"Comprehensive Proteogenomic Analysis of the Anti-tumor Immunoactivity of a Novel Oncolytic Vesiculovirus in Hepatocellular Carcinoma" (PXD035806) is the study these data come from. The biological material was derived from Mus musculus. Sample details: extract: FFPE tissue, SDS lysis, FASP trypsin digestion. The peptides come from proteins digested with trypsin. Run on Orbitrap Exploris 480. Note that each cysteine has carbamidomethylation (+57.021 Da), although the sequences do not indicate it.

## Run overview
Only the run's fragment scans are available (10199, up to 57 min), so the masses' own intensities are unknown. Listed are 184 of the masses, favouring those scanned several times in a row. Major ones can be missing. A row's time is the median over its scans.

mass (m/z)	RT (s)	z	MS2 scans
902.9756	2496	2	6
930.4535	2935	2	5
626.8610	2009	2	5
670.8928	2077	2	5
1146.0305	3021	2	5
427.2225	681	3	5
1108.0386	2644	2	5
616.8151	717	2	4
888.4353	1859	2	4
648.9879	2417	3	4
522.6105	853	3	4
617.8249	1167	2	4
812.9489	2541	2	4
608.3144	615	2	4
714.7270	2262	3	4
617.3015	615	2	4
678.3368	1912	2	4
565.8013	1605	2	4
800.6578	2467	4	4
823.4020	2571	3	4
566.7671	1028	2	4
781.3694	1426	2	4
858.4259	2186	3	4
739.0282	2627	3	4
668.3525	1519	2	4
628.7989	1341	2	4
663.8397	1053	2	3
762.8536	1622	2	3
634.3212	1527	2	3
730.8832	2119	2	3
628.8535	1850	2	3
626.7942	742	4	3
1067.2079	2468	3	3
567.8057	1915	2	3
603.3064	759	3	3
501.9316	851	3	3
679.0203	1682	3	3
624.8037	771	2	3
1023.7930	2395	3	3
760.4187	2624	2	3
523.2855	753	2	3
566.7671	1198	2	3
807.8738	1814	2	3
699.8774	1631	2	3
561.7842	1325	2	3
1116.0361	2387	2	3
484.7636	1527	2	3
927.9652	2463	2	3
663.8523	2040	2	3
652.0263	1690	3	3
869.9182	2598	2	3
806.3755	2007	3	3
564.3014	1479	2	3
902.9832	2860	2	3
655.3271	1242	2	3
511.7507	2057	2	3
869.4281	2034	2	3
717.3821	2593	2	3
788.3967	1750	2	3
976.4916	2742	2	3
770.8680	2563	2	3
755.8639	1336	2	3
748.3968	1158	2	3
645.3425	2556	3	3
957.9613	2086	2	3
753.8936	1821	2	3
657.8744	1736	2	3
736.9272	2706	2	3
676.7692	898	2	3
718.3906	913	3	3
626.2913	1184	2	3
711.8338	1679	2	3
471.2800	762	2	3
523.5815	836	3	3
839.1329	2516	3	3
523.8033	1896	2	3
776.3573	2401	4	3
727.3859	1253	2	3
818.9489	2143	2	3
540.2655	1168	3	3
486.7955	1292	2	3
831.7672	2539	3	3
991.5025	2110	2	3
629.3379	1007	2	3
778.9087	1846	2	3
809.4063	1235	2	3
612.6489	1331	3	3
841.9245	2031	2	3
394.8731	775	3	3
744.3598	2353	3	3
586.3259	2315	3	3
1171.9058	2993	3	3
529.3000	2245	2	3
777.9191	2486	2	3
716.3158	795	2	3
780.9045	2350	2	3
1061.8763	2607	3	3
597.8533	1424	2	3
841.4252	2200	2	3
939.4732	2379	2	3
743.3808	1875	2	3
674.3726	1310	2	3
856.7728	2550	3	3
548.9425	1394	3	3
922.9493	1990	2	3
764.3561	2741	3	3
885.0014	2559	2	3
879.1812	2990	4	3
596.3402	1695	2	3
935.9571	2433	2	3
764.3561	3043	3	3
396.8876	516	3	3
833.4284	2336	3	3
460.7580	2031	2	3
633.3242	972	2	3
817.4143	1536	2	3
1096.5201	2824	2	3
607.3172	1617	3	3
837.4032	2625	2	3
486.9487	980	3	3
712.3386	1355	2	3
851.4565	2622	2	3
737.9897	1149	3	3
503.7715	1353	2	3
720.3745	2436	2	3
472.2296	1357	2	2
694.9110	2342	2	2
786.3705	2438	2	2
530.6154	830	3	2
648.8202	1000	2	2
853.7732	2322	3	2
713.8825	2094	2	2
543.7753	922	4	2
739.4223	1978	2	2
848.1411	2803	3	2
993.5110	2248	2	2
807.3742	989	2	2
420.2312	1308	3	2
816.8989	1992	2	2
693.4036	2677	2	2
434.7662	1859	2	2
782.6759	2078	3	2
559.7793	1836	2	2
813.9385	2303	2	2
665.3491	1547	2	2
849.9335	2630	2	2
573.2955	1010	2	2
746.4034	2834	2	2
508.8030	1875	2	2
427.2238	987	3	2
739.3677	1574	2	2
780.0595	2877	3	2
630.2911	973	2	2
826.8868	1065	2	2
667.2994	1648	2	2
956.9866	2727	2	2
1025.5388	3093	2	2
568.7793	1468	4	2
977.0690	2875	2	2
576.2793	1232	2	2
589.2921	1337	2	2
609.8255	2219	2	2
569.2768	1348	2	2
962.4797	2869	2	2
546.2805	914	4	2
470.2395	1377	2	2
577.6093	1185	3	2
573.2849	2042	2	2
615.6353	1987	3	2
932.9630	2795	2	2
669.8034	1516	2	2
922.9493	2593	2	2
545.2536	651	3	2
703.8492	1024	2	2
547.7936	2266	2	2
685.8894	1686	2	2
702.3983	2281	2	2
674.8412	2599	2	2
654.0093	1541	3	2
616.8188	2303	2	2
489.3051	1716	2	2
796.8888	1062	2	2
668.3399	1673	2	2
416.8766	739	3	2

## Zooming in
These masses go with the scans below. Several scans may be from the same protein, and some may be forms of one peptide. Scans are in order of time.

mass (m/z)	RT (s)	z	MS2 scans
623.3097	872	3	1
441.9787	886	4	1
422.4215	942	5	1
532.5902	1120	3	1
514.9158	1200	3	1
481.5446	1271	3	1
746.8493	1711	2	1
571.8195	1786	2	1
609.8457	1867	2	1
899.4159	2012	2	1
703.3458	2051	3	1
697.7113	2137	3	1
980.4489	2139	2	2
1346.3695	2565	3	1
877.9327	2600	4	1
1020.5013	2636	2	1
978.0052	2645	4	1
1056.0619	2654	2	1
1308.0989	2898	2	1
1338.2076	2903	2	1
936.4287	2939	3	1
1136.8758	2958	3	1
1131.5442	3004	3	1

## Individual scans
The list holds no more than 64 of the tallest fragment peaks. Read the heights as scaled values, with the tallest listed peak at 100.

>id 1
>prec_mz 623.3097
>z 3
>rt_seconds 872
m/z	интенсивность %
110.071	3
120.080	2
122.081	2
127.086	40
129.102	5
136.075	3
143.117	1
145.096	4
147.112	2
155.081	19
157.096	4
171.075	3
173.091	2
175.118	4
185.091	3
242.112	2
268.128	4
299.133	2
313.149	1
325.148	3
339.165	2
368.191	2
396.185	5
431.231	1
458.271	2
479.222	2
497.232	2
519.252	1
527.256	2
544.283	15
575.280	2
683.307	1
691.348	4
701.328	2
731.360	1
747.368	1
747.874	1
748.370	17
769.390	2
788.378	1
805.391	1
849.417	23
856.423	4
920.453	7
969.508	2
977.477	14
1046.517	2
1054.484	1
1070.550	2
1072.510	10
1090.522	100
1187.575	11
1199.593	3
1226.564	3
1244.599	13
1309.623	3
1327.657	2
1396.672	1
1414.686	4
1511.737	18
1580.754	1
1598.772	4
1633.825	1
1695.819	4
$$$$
Peak annotations:
110.071  immonium H
145.096  a2
155.081  b2-H2O
173.091  b2
175.118  y1
313.149  internal-PSQ
339.165  b4-H2O
458.271  y4
497.232  internal-PSPSQ
747.368  y14-H2O(2+)
747.874  y14-H2O(2+) isotope
769.390  y7
856.423  y8
969.508  y9
1070.550  y10
1199.593  y11
1327.657  y12
1396.672  y13-H2O
1414.686  y13
1511.737  y14
1580.754  y15-H2O
1598.772  y15
1695.819  y16
Proposed peptide: TAPSPSQETLSSHSPVSR
Confidence in the match: near certain
Competing matches: none found
Protein: Interleukin-18-binding protein (Il18bp, Q9Z0M9)

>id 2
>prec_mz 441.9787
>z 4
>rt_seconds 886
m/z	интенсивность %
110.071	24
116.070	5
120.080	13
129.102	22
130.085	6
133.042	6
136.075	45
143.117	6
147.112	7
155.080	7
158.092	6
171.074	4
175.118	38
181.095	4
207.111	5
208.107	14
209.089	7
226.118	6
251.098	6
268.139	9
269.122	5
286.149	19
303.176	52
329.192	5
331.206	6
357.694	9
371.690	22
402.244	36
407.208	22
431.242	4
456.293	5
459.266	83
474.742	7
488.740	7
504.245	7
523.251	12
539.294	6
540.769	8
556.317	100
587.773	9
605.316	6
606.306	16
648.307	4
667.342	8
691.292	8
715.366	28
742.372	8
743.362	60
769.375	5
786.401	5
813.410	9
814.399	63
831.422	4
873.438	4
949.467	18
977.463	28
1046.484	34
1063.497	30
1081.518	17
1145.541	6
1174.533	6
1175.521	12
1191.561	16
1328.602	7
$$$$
Peak annotations:
110.071  immonium H
120.080  immonium F
136.075  immonium Y
155.080  internal-PG
158.092  y1-NH3
175.118  y1
208.107  b2-H2O
209.089  b2-NH3
226.118  b2
286.149  y2-NH3
303.176  y2
371.690  b6-H2O(2+)
402.244  y3
407.208  b7-H2O(2+)
459.266  y4
488.740  b8-H2O(2+)
539.294  y5-NH3
556.317  y5
605.316  b5-H2O
606.306  b5-NH3
742.372  b6-H2O
743.362  b6-NH3
813.410  b7-H2O
814.399  b7-NH3
831.422  b7
977.463  b8-NH3
1063.497  b9-H2O
1081.518  b9
1191.561  b10-H2O
Proposed peptide: QPHLFHAYSQPGVQR
Confidence in the match: near certain
Competing matches: none found
Protein: BAG family molecular chaperone regulator 3 (Bag3, Q9JLV1)

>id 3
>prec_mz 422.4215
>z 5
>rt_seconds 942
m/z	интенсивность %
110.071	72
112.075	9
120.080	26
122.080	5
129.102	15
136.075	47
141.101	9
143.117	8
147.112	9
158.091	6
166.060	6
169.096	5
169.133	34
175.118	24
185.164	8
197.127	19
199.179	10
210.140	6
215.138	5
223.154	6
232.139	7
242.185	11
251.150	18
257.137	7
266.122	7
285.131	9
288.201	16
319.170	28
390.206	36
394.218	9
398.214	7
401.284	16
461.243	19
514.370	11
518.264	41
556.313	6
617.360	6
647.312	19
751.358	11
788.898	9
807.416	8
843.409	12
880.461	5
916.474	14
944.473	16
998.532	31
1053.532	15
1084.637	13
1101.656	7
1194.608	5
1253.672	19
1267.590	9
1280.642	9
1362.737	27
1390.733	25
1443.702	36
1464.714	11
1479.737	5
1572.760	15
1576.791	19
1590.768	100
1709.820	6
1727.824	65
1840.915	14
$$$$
Peak annotations:
110.071  immonium H
120.080  immonium F
136.075  immonium Y
141.101  a2
158.091  y1-NH3
169.096  b2
169.133  internal-PV-CO
175.118  y1
197.127  internal-PV
223.154  internal-LH-CO
232.139  y2
251.150  internal-LH
257.137  internal-HF-CO
285.131  internal-HF
319.170  y3
390.206  y4
398.214  internal-LHF
461.243  y5
518.264  y6
647.312  y7
1280.642  y13
1443.702  y14
1572.760  y15-H2O
1590.768  y15
1709.820  y16-H2O
1727.824  y16
1840.915  y17
Proposed peptide: APVLHFYVRPSGHEGAASGR
Confidence in the match: near certain
Competing matches: none found
Protein: Phosphoribosylformylglycinamidine synthase (Pfas, Q5SUR0)

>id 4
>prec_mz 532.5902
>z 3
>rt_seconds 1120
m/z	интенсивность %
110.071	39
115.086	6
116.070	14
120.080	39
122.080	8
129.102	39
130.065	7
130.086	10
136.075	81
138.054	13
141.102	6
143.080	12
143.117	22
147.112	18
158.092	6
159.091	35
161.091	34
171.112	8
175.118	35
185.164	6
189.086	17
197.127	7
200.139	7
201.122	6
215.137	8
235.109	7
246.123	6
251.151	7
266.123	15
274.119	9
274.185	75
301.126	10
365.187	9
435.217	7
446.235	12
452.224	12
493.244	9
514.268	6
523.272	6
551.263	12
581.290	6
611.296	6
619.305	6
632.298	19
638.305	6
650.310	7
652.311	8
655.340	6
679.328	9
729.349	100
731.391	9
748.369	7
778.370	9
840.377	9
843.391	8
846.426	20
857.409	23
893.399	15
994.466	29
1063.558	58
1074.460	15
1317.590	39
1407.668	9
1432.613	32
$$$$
Peak annotations:
110.071  immonium H
158.092  y1-NH3
159.091  immonium W
161.091  a2
175.118  y1
189.086  b2
274.185  y2
446.235  y4
611.296  y11(2+)
632.298  y6
729.349  y7
840.377  y8-NH3
857.409  y8
994.466  y9
1407.668  y12
Proposed peptide: TSWNIHQPGEGDVR
Confidence in the match: near certain
Competing matches: none found
Protein: 5-formyltetrahydrofolate cyclo-ligase (Mthfs, Q9D110)

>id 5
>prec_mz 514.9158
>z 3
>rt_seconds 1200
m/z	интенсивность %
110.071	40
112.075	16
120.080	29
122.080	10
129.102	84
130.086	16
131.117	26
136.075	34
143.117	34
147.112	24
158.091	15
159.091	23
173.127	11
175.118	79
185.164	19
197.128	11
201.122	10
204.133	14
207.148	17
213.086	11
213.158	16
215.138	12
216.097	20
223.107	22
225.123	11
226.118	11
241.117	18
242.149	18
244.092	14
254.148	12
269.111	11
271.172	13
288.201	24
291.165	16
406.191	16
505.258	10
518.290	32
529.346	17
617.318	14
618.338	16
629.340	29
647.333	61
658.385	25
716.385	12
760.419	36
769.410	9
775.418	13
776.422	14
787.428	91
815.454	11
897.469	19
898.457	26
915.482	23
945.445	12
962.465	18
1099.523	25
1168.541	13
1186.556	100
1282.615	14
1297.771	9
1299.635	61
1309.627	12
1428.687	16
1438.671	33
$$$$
Peak annotations:
110.071  immonium H
158.091  y1-NH3
175.118  y1
216.097  a2
244.092  b2
945.445  y7-NH3
962.465  y7
1099.523  y8
1168.541  y9-H2O
1186.556  y9
1282.615  y10-NH3
1299.635  y10
1428.687  y11
Proposed peptide: NEISHLREEMER
Confidence in the match: near certain
Competing matches: none found
Protein: Guanylate-binding protein 3 (Gbp3, Q61107)

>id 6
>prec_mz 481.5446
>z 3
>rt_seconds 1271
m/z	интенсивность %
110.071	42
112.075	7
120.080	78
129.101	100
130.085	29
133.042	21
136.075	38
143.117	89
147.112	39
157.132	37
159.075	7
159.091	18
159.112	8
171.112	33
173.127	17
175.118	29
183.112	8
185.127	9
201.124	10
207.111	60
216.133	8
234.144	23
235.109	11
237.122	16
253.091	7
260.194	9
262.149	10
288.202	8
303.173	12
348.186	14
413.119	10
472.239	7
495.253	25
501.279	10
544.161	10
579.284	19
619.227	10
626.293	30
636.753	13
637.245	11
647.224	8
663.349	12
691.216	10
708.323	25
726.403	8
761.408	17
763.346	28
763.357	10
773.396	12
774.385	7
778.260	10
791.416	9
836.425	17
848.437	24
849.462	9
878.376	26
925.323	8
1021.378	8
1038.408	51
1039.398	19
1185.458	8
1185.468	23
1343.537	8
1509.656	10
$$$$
Peak annotations:
110.071  immonium H
120.080  immonium F
129.101  y1-H2O
130.085  y1-NH3
133.042  immonium C(cam)
143.117  a2
147.112  y1
159.075  internal-AS
171.112  b2
216.133  y2-H2O
234.144  y2
253.091  internal-DH
348.186  y3
413.119  internal-CDH
495.253  y4
544.161  internal-CDHM
626.293  y5
636.753  y10(2+)
763.357  y6
878.376  y7
1021.378  y8-NH3
1038.408  y8
1185.468  y9
1343.537  y11
Proposed peptide: VASFCDHMFNSK
Confidence in the match: near certain
Competing matches: none found
Protein: Complement C1q subcomponent subunit C (C1qc, Q02105)

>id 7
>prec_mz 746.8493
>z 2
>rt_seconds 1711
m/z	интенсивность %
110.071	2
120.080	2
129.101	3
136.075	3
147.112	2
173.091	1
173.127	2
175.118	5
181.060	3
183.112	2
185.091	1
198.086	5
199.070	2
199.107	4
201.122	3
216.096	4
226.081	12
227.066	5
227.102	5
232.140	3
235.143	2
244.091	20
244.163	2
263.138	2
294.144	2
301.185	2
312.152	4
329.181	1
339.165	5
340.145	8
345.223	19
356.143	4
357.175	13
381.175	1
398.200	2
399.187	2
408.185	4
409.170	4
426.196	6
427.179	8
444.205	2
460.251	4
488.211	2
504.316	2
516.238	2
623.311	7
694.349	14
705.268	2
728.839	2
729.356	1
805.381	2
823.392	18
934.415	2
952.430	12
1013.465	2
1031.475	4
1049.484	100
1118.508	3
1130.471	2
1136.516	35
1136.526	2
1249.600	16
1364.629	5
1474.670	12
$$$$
Peak annotations:
136.075  immonium Y
173.127  internal-LS-CO
175.118  y1
183.112  internal-LS-H2O
185.091  internal-SP
199.107  internal-PE-CO
201.122  internal-LS
216.096  a2
226.081  b2-H2O
227.066  b2-NH3
227.102  internal-PE
232.140  y2
244.091  b2
329.181  a3
339.165  b3-H2O
340.145  b3-NH3
345.223  y3
356.143  internal-PEE
357.175  b3
426.196  b4-H2O
427.179  b4-NH3
444.205  b4
460.251  y4
516.238  y9-H2O(2+)
623.311  y5
694.349  y6
705.268  internal-PEEAYD
805.381  y7-H2O
823.392  y7
934.415  y8-H2O
952.430  y8
1031.475  y9-H2O
1049.484  y9
1118.508  y10-H2O
1136.526  y10
1249.600  y11
1364.629  y12
Proposed peptide: QDLSPEEAYDLGR
Confidence in the match: near certain
Competing matches: none found
Protein: Proteasome subunit beta type-8 (Psmb8, P28063)

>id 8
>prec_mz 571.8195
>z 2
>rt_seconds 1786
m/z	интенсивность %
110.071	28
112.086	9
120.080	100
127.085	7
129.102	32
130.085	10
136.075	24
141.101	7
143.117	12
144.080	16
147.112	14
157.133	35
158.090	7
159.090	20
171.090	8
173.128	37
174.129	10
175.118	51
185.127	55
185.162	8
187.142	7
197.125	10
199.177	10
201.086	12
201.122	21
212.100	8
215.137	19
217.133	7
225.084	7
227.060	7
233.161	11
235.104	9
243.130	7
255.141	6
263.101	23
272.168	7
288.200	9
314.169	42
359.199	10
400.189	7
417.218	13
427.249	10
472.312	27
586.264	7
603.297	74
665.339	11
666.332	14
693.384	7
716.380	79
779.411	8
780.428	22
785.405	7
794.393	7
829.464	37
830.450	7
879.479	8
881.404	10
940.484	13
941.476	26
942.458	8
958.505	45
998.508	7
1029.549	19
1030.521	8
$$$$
Peak annotations:
112.086  immonium R-NH3
157.133  a2
158.090  y1-NH3
159.090  immonium W
175.118  y1
185.127  b2
201.086  internal-AE
314.169  b3
400.189  y3-NH3
417.218  y3
427.249  b4
586.264  y4-NH3
603.297  y4
716.380  y5
829.464  y6
941.476  y7-NH3
958.505  y7
1029.549  y8
Proposed peptide: LAEIIWQNR
Confidence in the match: near certain
Competing matches: none found
Protein: Signal transducer and activator of transcription 5A (Stat5a, P42230) (or a close relative)

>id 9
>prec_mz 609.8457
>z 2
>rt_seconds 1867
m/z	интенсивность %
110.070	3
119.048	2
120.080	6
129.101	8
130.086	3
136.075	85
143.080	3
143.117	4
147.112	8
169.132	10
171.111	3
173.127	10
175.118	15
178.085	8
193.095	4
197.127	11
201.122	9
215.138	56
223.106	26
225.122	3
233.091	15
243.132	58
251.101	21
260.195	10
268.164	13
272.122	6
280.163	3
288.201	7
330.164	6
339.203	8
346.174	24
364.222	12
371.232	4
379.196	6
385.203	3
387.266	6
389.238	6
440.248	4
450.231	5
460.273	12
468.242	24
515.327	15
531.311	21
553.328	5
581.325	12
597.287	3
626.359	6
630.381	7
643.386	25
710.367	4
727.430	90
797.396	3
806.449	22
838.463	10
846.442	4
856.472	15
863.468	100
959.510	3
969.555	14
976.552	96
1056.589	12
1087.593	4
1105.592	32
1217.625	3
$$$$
Peak annotations:
136.075  immonium Y
143.117  internal-LG-CO
171.111  internal-LG
175.118  y1
215.138  a2
225.122  b2-H2O
243.132  b2
288.201  y2
387.266  y3
515.327  y4
626.359  y5-NH3
643.386  y5
806.449  y6
846.442  y7-NH3
863.468  y7
976.552  y8
1105.592  y9
Proposed peptide: IELGYQQVLR
Confidence in the match: near certain
Competing matches: none found
Protein: Guanylate-binding protein 3 (Gbp3, Q61107)
Likely co-fragmented peptide: YSLEPVAAELK/2 at m/z 610.33, with y1 147.112, b2 251.101, y2 260.195, y3 389.238, y4 460.273, y5 531.311, y6 630.381, y7 727.430, y8 856.472, y9 969.555, y10 1056.589

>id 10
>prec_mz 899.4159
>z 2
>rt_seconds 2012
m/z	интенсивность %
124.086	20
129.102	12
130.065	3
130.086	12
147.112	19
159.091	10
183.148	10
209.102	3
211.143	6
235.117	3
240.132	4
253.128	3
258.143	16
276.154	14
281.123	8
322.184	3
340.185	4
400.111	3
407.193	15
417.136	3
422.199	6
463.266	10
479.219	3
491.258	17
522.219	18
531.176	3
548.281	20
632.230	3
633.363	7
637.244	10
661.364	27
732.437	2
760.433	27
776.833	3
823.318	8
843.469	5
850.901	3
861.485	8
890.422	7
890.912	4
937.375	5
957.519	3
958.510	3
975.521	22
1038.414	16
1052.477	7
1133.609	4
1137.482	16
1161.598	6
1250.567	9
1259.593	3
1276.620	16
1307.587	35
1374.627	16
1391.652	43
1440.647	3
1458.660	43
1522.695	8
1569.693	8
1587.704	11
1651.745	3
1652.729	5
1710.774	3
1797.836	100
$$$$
Peak annotations: no ion series assigned
Proposed peptide: unassigned

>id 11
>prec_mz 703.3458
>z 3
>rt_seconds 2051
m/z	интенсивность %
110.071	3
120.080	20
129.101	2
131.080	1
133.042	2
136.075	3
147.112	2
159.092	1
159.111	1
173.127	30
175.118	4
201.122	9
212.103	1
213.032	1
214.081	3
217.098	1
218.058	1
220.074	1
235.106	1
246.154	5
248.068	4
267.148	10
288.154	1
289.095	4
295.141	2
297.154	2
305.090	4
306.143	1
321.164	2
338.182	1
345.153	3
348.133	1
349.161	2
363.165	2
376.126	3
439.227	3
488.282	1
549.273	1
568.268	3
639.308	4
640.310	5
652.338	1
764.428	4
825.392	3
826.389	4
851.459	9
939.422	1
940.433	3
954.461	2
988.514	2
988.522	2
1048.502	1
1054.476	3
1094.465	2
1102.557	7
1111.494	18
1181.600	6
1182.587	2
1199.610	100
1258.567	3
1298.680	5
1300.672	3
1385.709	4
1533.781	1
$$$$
Peak annotations:
110.071  immonium H
120.080  immonium F
133.042  immonium C(cam)
136.075  immonium Y
173.127  a2
175.118  y1
201.122  b2
212.103  internal-PGG
217.098  internal-FS-H2O
218.058  internal-CG
220.074  internal-SC-CO
235.106  internal-FS
246.154  y2
248.068  internal-SC
288.154  b3
289.095  internal-CGA
305.090  internal-SCG
306.143  internal-AFS
338.182  internal-HSL
349.161  internal-PGGH
363.165  internal-GAFS
376.126  internal-SCGA
488.282  y4
549.273  internal-PGGHSL
764.428  y6
851.459  y7
954.461  y18(2+)
988.522  y8
1102.557  y10
1181.600  y11-H2O
1182.587  y11-NH3
1199.610  y11
1298.680  y12
1385.709  y13
Proposed peptide: SISCGAFSVPGGHSLYLEAR
Confidence in the match: near certain
Competing matches: none found
Protein: Guanylate-binding protein 3 (Gbp3, Q61107)

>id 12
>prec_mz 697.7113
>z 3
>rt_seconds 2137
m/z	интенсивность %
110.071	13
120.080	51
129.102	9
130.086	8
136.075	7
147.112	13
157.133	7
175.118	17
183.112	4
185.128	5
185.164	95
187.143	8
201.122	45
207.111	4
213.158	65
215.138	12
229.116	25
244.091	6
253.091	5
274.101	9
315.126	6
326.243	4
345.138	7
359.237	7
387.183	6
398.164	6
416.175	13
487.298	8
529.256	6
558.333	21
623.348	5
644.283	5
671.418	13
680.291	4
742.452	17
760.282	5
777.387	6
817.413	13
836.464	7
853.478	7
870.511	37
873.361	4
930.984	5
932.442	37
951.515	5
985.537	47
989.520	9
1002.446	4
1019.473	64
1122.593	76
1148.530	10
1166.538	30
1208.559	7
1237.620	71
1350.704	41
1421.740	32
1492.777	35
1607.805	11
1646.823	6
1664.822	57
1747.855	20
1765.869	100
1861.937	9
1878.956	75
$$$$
Peak annotations:
110.071  immonium H
157.133  internal-AL-CO
175.118  y1
185.128  internal-AL
185.164  a2
187.143  internal-IT-CO
201.122  internal-LD-CO
213.158  b2
215.138  internal-IT
229.116  internal-LD
244.091  internal-DQ
253.091  internal-DH
274.101  internal-TGD
315.126  internal-DQA
326.243  b3
345.138  internal-TGDA
359.237  y3
387.183  internal-ITGD
487.298  y4
558.333  y5
671.418  y6
742.452  y7
853.478  y8-NH3
870.511  y8
930.984  y18-H2O(2+)
951.515  b10-H2O
985.537  y9
989.520  y19(2+)
1122.593  y10
1237.620  y11
1350.704  y12
1421.740  y13
1492.777  y14
1607.805  y15
1646.823  y16-H2O
1664.822  y16
1747.855  y17-H2O
1765.869  y17
1861.937  y18-NH3
1878.956  y18
Proposed peptide: IVITGDAALDHDQALAQAIR
Confidence in the match: near certain
Competing matches: none found
Protein: Band 4.1-like protein 2 (Epb41l2, O70318)

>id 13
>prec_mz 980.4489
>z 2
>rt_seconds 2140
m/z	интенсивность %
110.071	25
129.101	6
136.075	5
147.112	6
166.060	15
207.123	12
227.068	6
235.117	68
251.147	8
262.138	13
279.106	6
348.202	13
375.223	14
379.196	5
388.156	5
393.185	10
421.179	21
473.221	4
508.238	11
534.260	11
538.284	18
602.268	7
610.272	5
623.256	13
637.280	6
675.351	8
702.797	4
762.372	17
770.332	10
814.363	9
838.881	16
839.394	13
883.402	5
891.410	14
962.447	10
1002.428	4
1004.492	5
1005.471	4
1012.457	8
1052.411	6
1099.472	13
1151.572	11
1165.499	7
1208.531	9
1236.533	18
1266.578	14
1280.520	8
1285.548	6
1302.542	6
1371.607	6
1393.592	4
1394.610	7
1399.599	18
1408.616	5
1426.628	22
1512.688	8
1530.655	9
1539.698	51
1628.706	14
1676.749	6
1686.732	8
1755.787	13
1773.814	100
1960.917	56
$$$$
Peak annotations:
110.071  immonium H
129.101  y1-H2O
136.075  immonium Y
147.112  y1
207.123  internal-PH-CO
235.117  internal-PH
251.147  internal-HL
262.138  y2
348.202  internal-PHL
375.223  y3
388.156  internal-SHY
393.185  a4
421.179  b4
534.260  b5
538.284  y4
623.256  internal-PHLCD
675.351  y5
702.797  b12-H2O(2+)
762.372  y6
838.881  y13(2+)
891.410  y7
1004.492  y8
1151.572  y9
1266.578  y10
1285.548  b11
1408.616  y11-H2O
1426.628  y11
1539.698  y12
1676.749  y13
1755.787  y14-H2O
1773.814  y14
Proposed peptide: ADPHLCDFLESHYLDK
Confidence in the match: near certain
Competing matches: none found
Protein: a variant or close relative of Ferritin light chain 1 (Ftl1, P29391)

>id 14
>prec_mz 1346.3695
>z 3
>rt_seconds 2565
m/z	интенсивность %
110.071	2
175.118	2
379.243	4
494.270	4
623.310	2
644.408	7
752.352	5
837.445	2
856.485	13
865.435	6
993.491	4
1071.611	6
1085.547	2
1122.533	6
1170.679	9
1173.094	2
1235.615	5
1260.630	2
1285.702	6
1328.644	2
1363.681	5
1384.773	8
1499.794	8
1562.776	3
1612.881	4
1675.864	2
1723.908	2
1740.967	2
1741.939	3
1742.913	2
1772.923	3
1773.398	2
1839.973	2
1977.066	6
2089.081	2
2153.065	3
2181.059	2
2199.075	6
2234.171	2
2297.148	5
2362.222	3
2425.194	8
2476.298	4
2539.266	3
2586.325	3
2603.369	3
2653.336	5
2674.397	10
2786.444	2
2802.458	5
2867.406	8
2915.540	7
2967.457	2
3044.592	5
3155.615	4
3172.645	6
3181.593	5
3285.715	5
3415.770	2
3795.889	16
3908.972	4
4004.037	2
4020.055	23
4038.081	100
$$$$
Peak annotations:
110.071  immonium H
175.118  y1
379.243  b3
494.270  b4
623.310  b5
644.408  y6
752.352  b6
837.445  a7
856.485  y8
865.435  b7
993.491  b8
1071.611  y10
1122.533  b9
1170.679  y11
1173.094  y21-NH3(2+)
1235.615  b10
1260.630  b21-H2O(2+)
1285.702  y12
1363.681  b11
1384.773  y13
1499.794  y14
1562.776  b13
1612.881  y15
1675.864  b14
1723.908  y16-NH3
1977.066  y18
2181.059  b18-NH3
2234.171  y20
2297.148  b19
2362.222  y21
2425.194  b20
2586.325  y23-NH3
2603.369  y23
2674.397  y24
2802.458  y25
2867.406  b24
2915.540  y26
3044.592  y27
3155.615  y28-NH3
3172.645  y28
3181.593  b27
3285.715  y29
3795.889  y33
3908.972  y34
Proposed peptide: KLHDEEIQELQAQIQEQHVQIDVDVSKPDLTAALR
Confidence in the match: near certain
Competing matches: none found
Protein: Vimentin (Vim, P20152)

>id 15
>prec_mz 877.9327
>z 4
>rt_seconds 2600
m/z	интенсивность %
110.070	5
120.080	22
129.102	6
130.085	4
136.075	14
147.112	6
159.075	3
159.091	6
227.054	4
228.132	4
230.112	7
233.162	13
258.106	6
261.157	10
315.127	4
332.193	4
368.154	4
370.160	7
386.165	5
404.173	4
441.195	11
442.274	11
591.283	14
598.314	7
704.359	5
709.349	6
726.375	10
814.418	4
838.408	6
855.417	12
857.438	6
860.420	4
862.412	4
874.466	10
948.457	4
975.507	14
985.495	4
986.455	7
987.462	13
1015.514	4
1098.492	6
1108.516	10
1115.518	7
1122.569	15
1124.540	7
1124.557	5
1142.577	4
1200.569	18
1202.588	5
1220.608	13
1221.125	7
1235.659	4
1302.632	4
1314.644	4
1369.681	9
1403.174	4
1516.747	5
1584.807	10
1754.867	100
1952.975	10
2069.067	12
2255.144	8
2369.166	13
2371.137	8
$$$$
Peak annotations:
110.070  immonium H
120.080  immonium F
136.075  immonium Y
159.091  immonium W
228.132  internal-GAV
230.112  y4-H2O(2+)
258.106  b3-H2O
315.127  b4-H2O
386.165  b5-H2O
404.173  b5
591.283  y6
704.359  y7
857.438  y9-NH3
874.466  y9
975.507  y10
985.495  y18(2+)
1122.569  y11
1220.608  y22(2+)
1235.659  y12
1403.174  b26(2+)
1516.747  b29(2+)
1584.807  y15
1952.975  y18-NH3
2069.067  y19
2255.144  y20
2369.166  y21
Proposed peptide: SSTGAVTTSNYANWVQEKPDHLFTGLIGGTSNR
Confidence in the match: very likely
Competing matches: none found
Protein: Immunoglobulin lambda variable 2 (P01728)

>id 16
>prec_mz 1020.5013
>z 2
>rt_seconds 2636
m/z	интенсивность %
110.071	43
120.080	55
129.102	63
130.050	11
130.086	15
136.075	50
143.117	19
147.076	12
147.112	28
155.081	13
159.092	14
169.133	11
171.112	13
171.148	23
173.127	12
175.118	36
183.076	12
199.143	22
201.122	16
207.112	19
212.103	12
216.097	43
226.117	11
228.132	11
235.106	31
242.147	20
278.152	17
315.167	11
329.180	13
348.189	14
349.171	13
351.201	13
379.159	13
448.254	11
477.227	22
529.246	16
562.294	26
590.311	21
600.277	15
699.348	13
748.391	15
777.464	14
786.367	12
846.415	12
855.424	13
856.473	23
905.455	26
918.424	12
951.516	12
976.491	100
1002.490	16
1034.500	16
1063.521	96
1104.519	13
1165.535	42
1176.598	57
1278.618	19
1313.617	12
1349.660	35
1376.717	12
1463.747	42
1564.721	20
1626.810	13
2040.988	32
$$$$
Peak annotations:
120.080  immonium F
129.102  y1-H2O
130.086  y1-NH3
147.112  y1
207.112  a2
235.106  b2
329.180  internal-LQS
348.189  b3
349.171  y3
477.227  y4
590.311  y5
905.455  y8
1034.500  y9
1165.535  y10
1278.618  y11
1349.660  y12
Proposed peptide: SFLQSQAIMEDSILQSDK
Confidence in the match: near certain
Competing matches: none found
Protein: Guanylate-binding protein 3 (Gbp3, Q61107)

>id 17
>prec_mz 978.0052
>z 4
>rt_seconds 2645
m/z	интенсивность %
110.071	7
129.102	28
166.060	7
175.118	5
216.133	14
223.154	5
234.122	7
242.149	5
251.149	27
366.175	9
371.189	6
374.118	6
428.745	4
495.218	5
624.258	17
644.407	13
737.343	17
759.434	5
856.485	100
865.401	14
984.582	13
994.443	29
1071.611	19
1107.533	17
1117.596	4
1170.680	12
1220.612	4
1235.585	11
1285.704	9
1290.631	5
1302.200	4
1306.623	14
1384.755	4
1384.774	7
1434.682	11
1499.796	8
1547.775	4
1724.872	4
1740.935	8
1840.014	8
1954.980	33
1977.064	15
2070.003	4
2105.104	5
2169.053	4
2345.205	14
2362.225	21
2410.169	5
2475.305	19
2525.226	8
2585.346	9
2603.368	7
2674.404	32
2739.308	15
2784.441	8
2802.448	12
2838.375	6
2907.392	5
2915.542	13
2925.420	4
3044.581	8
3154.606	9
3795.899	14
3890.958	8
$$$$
Compared with scan 14, the neutral mass is about 128.09 Da lighter. Recurring here: scan 14's y18, y21, y23, y24, y25, y26, y27 and y33. Shifted by that mass: that scan's b3 to 251.149 (b2 here), b4 to 366.175 (b3 here), b5 to 495.218 (b4 here), b6 to 624.258 (b5 here), b7 to 737.343 (b6 here).
Peak annotations:
110.071  immonium H
175.118  y1
216.133  internal-SK
223.154  a2
242.149  internal-IQ
251.149  b2
366.175  b3
371.189  internal-EIQ
374.118  internal-DEE
428.745  y8(2+)
495.218  b4
624.258  b5
644.407  y6
737.343  b6
759.434  y7
856.485  y8
865.401  b7
984.582  y9
994.443  b8
1071.611  y10
1107.533  b9
1117.596  y20(2+)
1170.680  y11
1235.585  b10
1285.704  y12
1302.200  y23(2+)
1306.623  b11
1384.774  y13
1434.682  b12
1499.796  y14
1547.775  b13
1740.935  y16
1840.014  y17
1977.064  y18
2169.053  b18
2345.205  y21-NH3
2362.225  y21
2410.169  b20
2475.305  y22
2525.226  b21
2585.346  y23-H2O
2603.368  y23
2674.404  y24
2739.308  b23
2784.441  y25-H2O
2802.448  y25
2838.375  b24
2907.392  b25-H2O
2915.542  y26
2925.420  b25
3044.581  y27
3154.606  y28-H2O
3795.899  y33
Proposed peptide: LHDEEIQELQAQIQEQHVQIDVDVSKPDLTAALR
Confidence in the match: near certain
Competing matches: none found
Protein: Vimentin (Vim, P20152)

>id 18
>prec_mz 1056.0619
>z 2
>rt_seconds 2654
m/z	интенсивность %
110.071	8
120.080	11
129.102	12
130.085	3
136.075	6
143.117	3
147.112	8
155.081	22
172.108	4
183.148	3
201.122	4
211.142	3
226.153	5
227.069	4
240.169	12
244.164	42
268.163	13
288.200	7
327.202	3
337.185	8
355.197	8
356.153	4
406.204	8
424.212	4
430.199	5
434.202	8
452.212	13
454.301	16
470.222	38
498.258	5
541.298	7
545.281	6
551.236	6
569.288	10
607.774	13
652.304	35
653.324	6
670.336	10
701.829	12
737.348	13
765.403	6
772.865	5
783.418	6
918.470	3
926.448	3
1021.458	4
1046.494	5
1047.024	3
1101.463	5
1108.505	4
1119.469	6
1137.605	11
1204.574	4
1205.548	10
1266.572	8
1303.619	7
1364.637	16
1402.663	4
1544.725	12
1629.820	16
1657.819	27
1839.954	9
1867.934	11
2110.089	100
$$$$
Peak annotations:
129.102  y1-H2O
130.085  y1-NH3
147.112  y1
226.153  y2-H2O
244.164  y2
430.199  b4
454.301  y4
551.236  b10-H2O(2+)
607.774  b11-H2O(2+)
652.304  b12(2+)
701.829  b13(2+)
737.348  b14(2+)
772.865  b15(2+)
1101.463  b10-H2O
1119.469  b10
1402.663  b13
1544.725  b15
1629.820  a16
1657.819  b16
1839.954  a18
1867.934  b18
Proposed peptide: RGTDECAIESIAVAAIPIPK
Confidence in the match: very likely
Competing matches: none found
Protein: Dipeptidyl peptidase 1 (Ctsc, P97821)

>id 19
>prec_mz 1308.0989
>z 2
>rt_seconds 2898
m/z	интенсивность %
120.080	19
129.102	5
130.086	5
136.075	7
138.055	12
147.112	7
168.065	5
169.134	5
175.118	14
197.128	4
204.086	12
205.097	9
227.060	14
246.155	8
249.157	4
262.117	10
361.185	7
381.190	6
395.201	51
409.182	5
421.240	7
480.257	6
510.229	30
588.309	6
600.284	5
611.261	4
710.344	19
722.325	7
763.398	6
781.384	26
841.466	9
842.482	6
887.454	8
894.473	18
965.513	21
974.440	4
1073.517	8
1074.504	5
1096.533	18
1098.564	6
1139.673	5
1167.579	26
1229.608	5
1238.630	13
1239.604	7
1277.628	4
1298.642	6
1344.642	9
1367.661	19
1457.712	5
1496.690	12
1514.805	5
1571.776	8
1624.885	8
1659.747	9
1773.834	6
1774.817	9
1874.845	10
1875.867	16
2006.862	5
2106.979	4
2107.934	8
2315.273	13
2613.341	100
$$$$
Peak annotations:
120.080  immonium F
136.075  immonium Y
175.118  y1
205.097  b2
262.117  b3
381.190  a4
395.201  y3
409.182  b4
722.325  b7-H2O
1774.817  y16
1875.867  y17
2006.862  y18
2106.979  b20
2107.934  y19
Proposed peptide: GFGFVTMTNYDEAAM(+15.99)AIASLNGYR
Confidence in the match: very likely
Competing matches: none found
Protein: ELAV-like protein 4 (Elavl4, Q61701) (or a close relative)

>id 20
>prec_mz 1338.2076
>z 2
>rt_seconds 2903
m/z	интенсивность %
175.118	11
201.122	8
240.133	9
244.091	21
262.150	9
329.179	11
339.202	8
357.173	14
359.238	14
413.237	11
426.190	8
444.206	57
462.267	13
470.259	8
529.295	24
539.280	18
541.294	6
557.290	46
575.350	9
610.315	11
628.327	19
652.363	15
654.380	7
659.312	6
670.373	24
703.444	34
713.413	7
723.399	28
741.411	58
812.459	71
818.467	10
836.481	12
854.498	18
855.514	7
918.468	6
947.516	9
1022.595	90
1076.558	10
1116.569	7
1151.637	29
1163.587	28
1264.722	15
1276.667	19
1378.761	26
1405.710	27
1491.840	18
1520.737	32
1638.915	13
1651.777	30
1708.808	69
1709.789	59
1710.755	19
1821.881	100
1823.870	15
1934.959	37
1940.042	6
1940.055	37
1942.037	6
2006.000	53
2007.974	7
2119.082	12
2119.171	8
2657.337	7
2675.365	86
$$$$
Peak annotations:
175.118  y1
240.133  b3-H2O
339.202  b4-H2O
357.173  internal-NLE
359.238  y3
413.237  internal-LDAL
470.259  internal-LNLE
812.459  y8
1022.595  y10
1151.637  y11
1264.722  y12
1378.761  y13
1491.840  y14
1638.915  y15
1940.055  y18
Proposed peptide: VASVYESPGFFLNLEPIPGALDALR
Confidence in the match: very likely
Competing matches: none found
Protein: 5'(3')-deoxyribonucleotidase, cytosolic type (Nt5c, Q9JM14)

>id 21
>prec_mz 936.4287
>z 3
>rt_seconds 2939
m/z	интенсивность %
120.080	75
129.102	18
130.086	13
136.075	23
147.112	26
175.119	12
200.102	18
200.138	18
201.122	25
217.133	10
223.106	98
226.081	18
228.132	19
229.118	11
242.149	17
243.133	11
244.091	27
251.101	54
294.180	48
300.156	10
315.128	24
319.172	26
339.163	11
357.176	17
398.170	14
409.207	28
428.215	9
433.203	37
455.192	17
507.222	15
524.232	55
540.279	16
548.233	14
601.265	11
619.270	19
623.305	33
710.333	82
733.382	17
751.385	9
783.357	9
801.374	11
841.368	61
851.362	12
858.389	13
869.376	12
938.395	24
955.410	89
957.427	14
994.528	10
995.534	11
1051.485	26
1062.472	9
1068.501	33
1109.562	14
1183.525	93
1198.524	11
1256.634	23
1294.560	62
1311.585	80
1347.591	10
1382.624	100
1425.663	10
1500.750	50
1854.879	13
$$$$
Peak annotations:
120.080  immonium F
129.102  y1-H2O
130.086  y1-NH3
136.075  immonium Y
147.112  y1
200.102  internal-AQ
200.138  internal-NI-CO
201.122  internal-SL
223.106  a2
226.081  internal-EN-H2O
228.132  internal-NI
229.118  internal-LD
243.133  internal-LE
244.091  internal-EN
251.101  b2
294.180  y2
315.128  internal-AQD
339.163  internal-LEN-H2O
357.176  internal-LEN
398.170  b3
409.207  y3
428.215  internal-ENIA
455.192  b4
524.232  y4
623.305  y5
710.333  y6
841.368  y7
851.362  b8-H2O
938.395  b9-H2O
955.410  y8
1068.501  y9
1183.525  y10
1198.524  b11
1294.560  b12-H2O
1311.585  y11
1382.624  y12
1425.663  b13
Proposed peptide: SYFGLDDASLENIAQDLNMSVDDFK
Confidence in the match: near certain
Competing matches: none found
Protein: T-cell-specific guanine nucleotide triphosphate-binding protein 1 (Tgtp1, Q62293)

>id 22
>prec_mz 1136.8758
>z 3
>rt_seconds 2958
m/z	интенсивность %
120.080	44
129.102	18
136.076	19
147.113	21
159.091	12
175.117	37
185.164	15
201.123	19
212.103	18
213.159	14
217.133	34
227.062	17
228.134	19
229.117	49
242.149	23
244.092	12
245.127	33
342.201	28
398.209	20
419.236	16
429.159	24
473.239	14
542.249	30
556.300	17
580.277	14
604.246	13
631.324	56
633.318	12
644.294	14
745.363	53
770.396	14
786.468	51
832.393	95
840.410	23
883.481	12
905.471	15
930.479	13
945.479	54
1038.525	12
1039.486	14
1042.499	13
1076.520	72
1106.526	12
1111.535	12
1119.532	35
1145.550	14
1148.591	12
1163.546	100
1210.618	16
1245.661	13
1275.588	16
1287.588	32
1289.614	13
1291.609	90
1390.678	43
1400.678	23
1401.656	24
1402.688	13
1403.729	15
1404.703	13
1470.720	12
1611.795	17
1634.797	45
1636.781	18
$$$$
Peak annotations:
120.080  immonium F
175.117  y1
201.123  internal-LS
212.103  internal-NP
217.133  internal-PF-CO
228.134  internal-VQ
229.117  internal-DL
242.149  b2
244.092  internal-EN
245.127  internal-PF
419.236  y3
473.239  y8(2+)
556.300  b5
604.246  internal-PEMM(+15.99)V
631.324  y5
745.363  y6
832.393  y7
945.479  y8
1076.520  y9
1145.550  y10-H2O
1163.546  y10
1287.588  b11
1291.609  y11
1390.678  y12
1400.678  b12
1634.797  y14
Proposed peptide: QLLSNPEMM(+15.99)VQIMENPFVQSMLSNPDLMR
Confidence in the match: toss-up
Competing matches: QLLSNPEM(+15.99)MVQIMENPFVQSMLSNPDLMR - toss-up
These differ only in where the modification sits.
Protein: Ubiquilin-1 (Ubqln1, Q8R317)

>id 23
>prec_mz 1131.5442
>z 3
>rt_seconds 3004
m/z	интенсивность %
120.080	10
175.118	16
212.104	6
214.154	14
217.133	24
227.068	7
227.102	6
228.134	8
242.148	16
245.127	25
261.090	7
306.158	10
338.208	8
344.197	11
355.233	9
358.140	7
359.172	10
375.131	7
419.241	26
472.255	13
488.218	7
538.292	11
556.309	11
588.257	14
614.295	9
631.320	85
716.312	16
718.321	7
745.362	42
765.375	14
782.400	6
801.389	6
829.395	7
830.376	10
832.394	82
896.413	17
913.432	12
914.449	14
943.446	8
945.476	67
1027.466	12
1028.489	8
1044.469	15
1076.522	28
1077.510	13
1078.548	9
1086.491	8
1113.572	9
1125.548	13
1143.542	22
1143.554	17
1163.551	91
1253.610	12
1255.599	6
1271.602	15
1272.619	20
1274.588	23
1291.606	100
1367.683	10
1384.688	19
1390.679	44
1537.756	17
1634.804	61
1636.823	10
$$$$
Peak annotations:
120.080  immonium F
175.118  y1
212.104  internal-NP
214.154  a2
217.133  internal-PF-CO
227.102  internal-PE
228.134  internal-VQ
242.148  b2
245.127  internal-PF
261.090  internal-EM
306.158  y2
338.208  b3-NH3
344.197  internal-PFV
355.233  b3
358.140  internal-PEM
359.172  internal-MVQ
375.131  internal-MEN
419.241  y3
472.255  internal-MVQI
488.218  internal-IMEN
538.292  b5-H2O
556.309  b5
614.295  y5-NH3
631.320  y5
716.312  internal-PEMMVQ
745.362  y6
765.375  b7-NH3
782.400  b7
832.394  y7
896.413  b8-NH3
913.432  b8
945.476  y8
1027.466  b9-NH3
1044.469  b9
1076.522  y9
1125.548  y19(2+)
1143.554  b10
1163.551  y10
1253.610  b11-H2O
1271.602  b11
1274.588  y11-NH3
1291.606  y11
1384.688  b12
1390.679  y12
1537.756  y13
1634.804  y14
Proposed peptide: QLLSNPEMMVQIMENPFVQSMLSNPDLMR
Confidence in the match: near certain
Competing matches: none found
Protein: Ubiquilin-1 (Ubqln1, Q8R317)

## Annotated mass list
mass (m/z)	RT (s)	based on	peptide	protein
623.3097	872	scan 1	TAPSPSQETLSSHSPVSR	Il18bp
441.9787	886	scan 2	QPHLFHAYSQPGVQR	Bag3
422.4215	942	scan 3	APVLHFYVRPSGHEGAASGR	Pfas
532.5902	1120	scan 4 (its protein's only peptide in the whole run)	TSWNIHQPGEGDVR	Mthfs (rests on one peptide)
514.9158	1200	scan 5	NEISHLREEMER	Gbp3
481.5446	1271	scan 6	VASFCDHMFNSK	C1qc
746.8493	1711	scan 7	QDLSPEEAYDLGR	Psmb8
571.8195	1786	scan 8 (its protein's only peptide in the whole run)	LAEIIWQNR	Stat5a (or a close relative) (rests on one peptide)
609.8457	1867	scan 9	IELGYQQVLR	Gbp3
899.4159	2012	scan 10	unknown	-
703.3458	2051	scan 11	SISCGAFSVPGGHSLYLEAR	Gbp3
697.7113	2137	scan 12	IVITGDAALDHDQALAQAIR	Epb41l2
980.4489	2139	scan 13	ADPHLCDFLESHYLDK	a variant or close relative of Ftl1
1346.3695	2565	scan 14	KLHDEEIQELQAQIQEQHVQIDVDVSKPDLTAALR	Vim
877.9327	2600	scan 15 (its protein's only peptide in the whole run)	SSTGAVTTSNYANWVQEKPDHLFTGLIGGTSNR	Immunoglobulin lambda variable 2 (P01728) (rests on one peptide)
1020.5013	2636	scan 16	SFLQSQAIMEDSILQSDK	Gbp3
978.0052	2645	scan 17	LHDEEIQELQAQIQEQHVQIDVDVSKPDLTAALR	Vim
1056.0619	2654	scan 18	RGTDECAIESIAVAAIPIPK	Ctsc
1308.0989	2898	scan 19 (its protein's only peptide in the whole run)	GFGFVTMTNYDEAAM(+15.99)AIASLNGYR	Elavl4 (or a close relative) (rests on one peptide)
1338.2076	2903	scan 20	VASVYESPGFFLNLEPIPGALDALR	Nt5c
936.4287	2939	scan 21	SYFGLDDASLENIAQDLNMSVDDFK	Tgtp1
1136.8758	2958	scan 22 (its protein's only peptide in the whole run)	QLLSNPEMM(+15.99)VQIMENPFVQSMLSNPDLMR (site uncertain)	Ubqln1 (rests on one peptide)
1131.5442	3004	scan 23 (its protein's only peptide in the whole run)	QLLSNPEMMVQIMENPFVQSMLSNPDLMR	Ubqln1 (rests on one peptide)

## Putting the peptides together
- Scans 5, 9, 11 and 16: 4 peptides of Guanylate-binding protein 3 (Gbp3, Q61107). These scans cover residues 414-433, 436-445, 456-473 and 567-578 of its 620 residues.
- Scans 14 and 17: 2 peptides of Vimentin (Vim, P20152). These scans cover residues 236-270 of its 466 residues.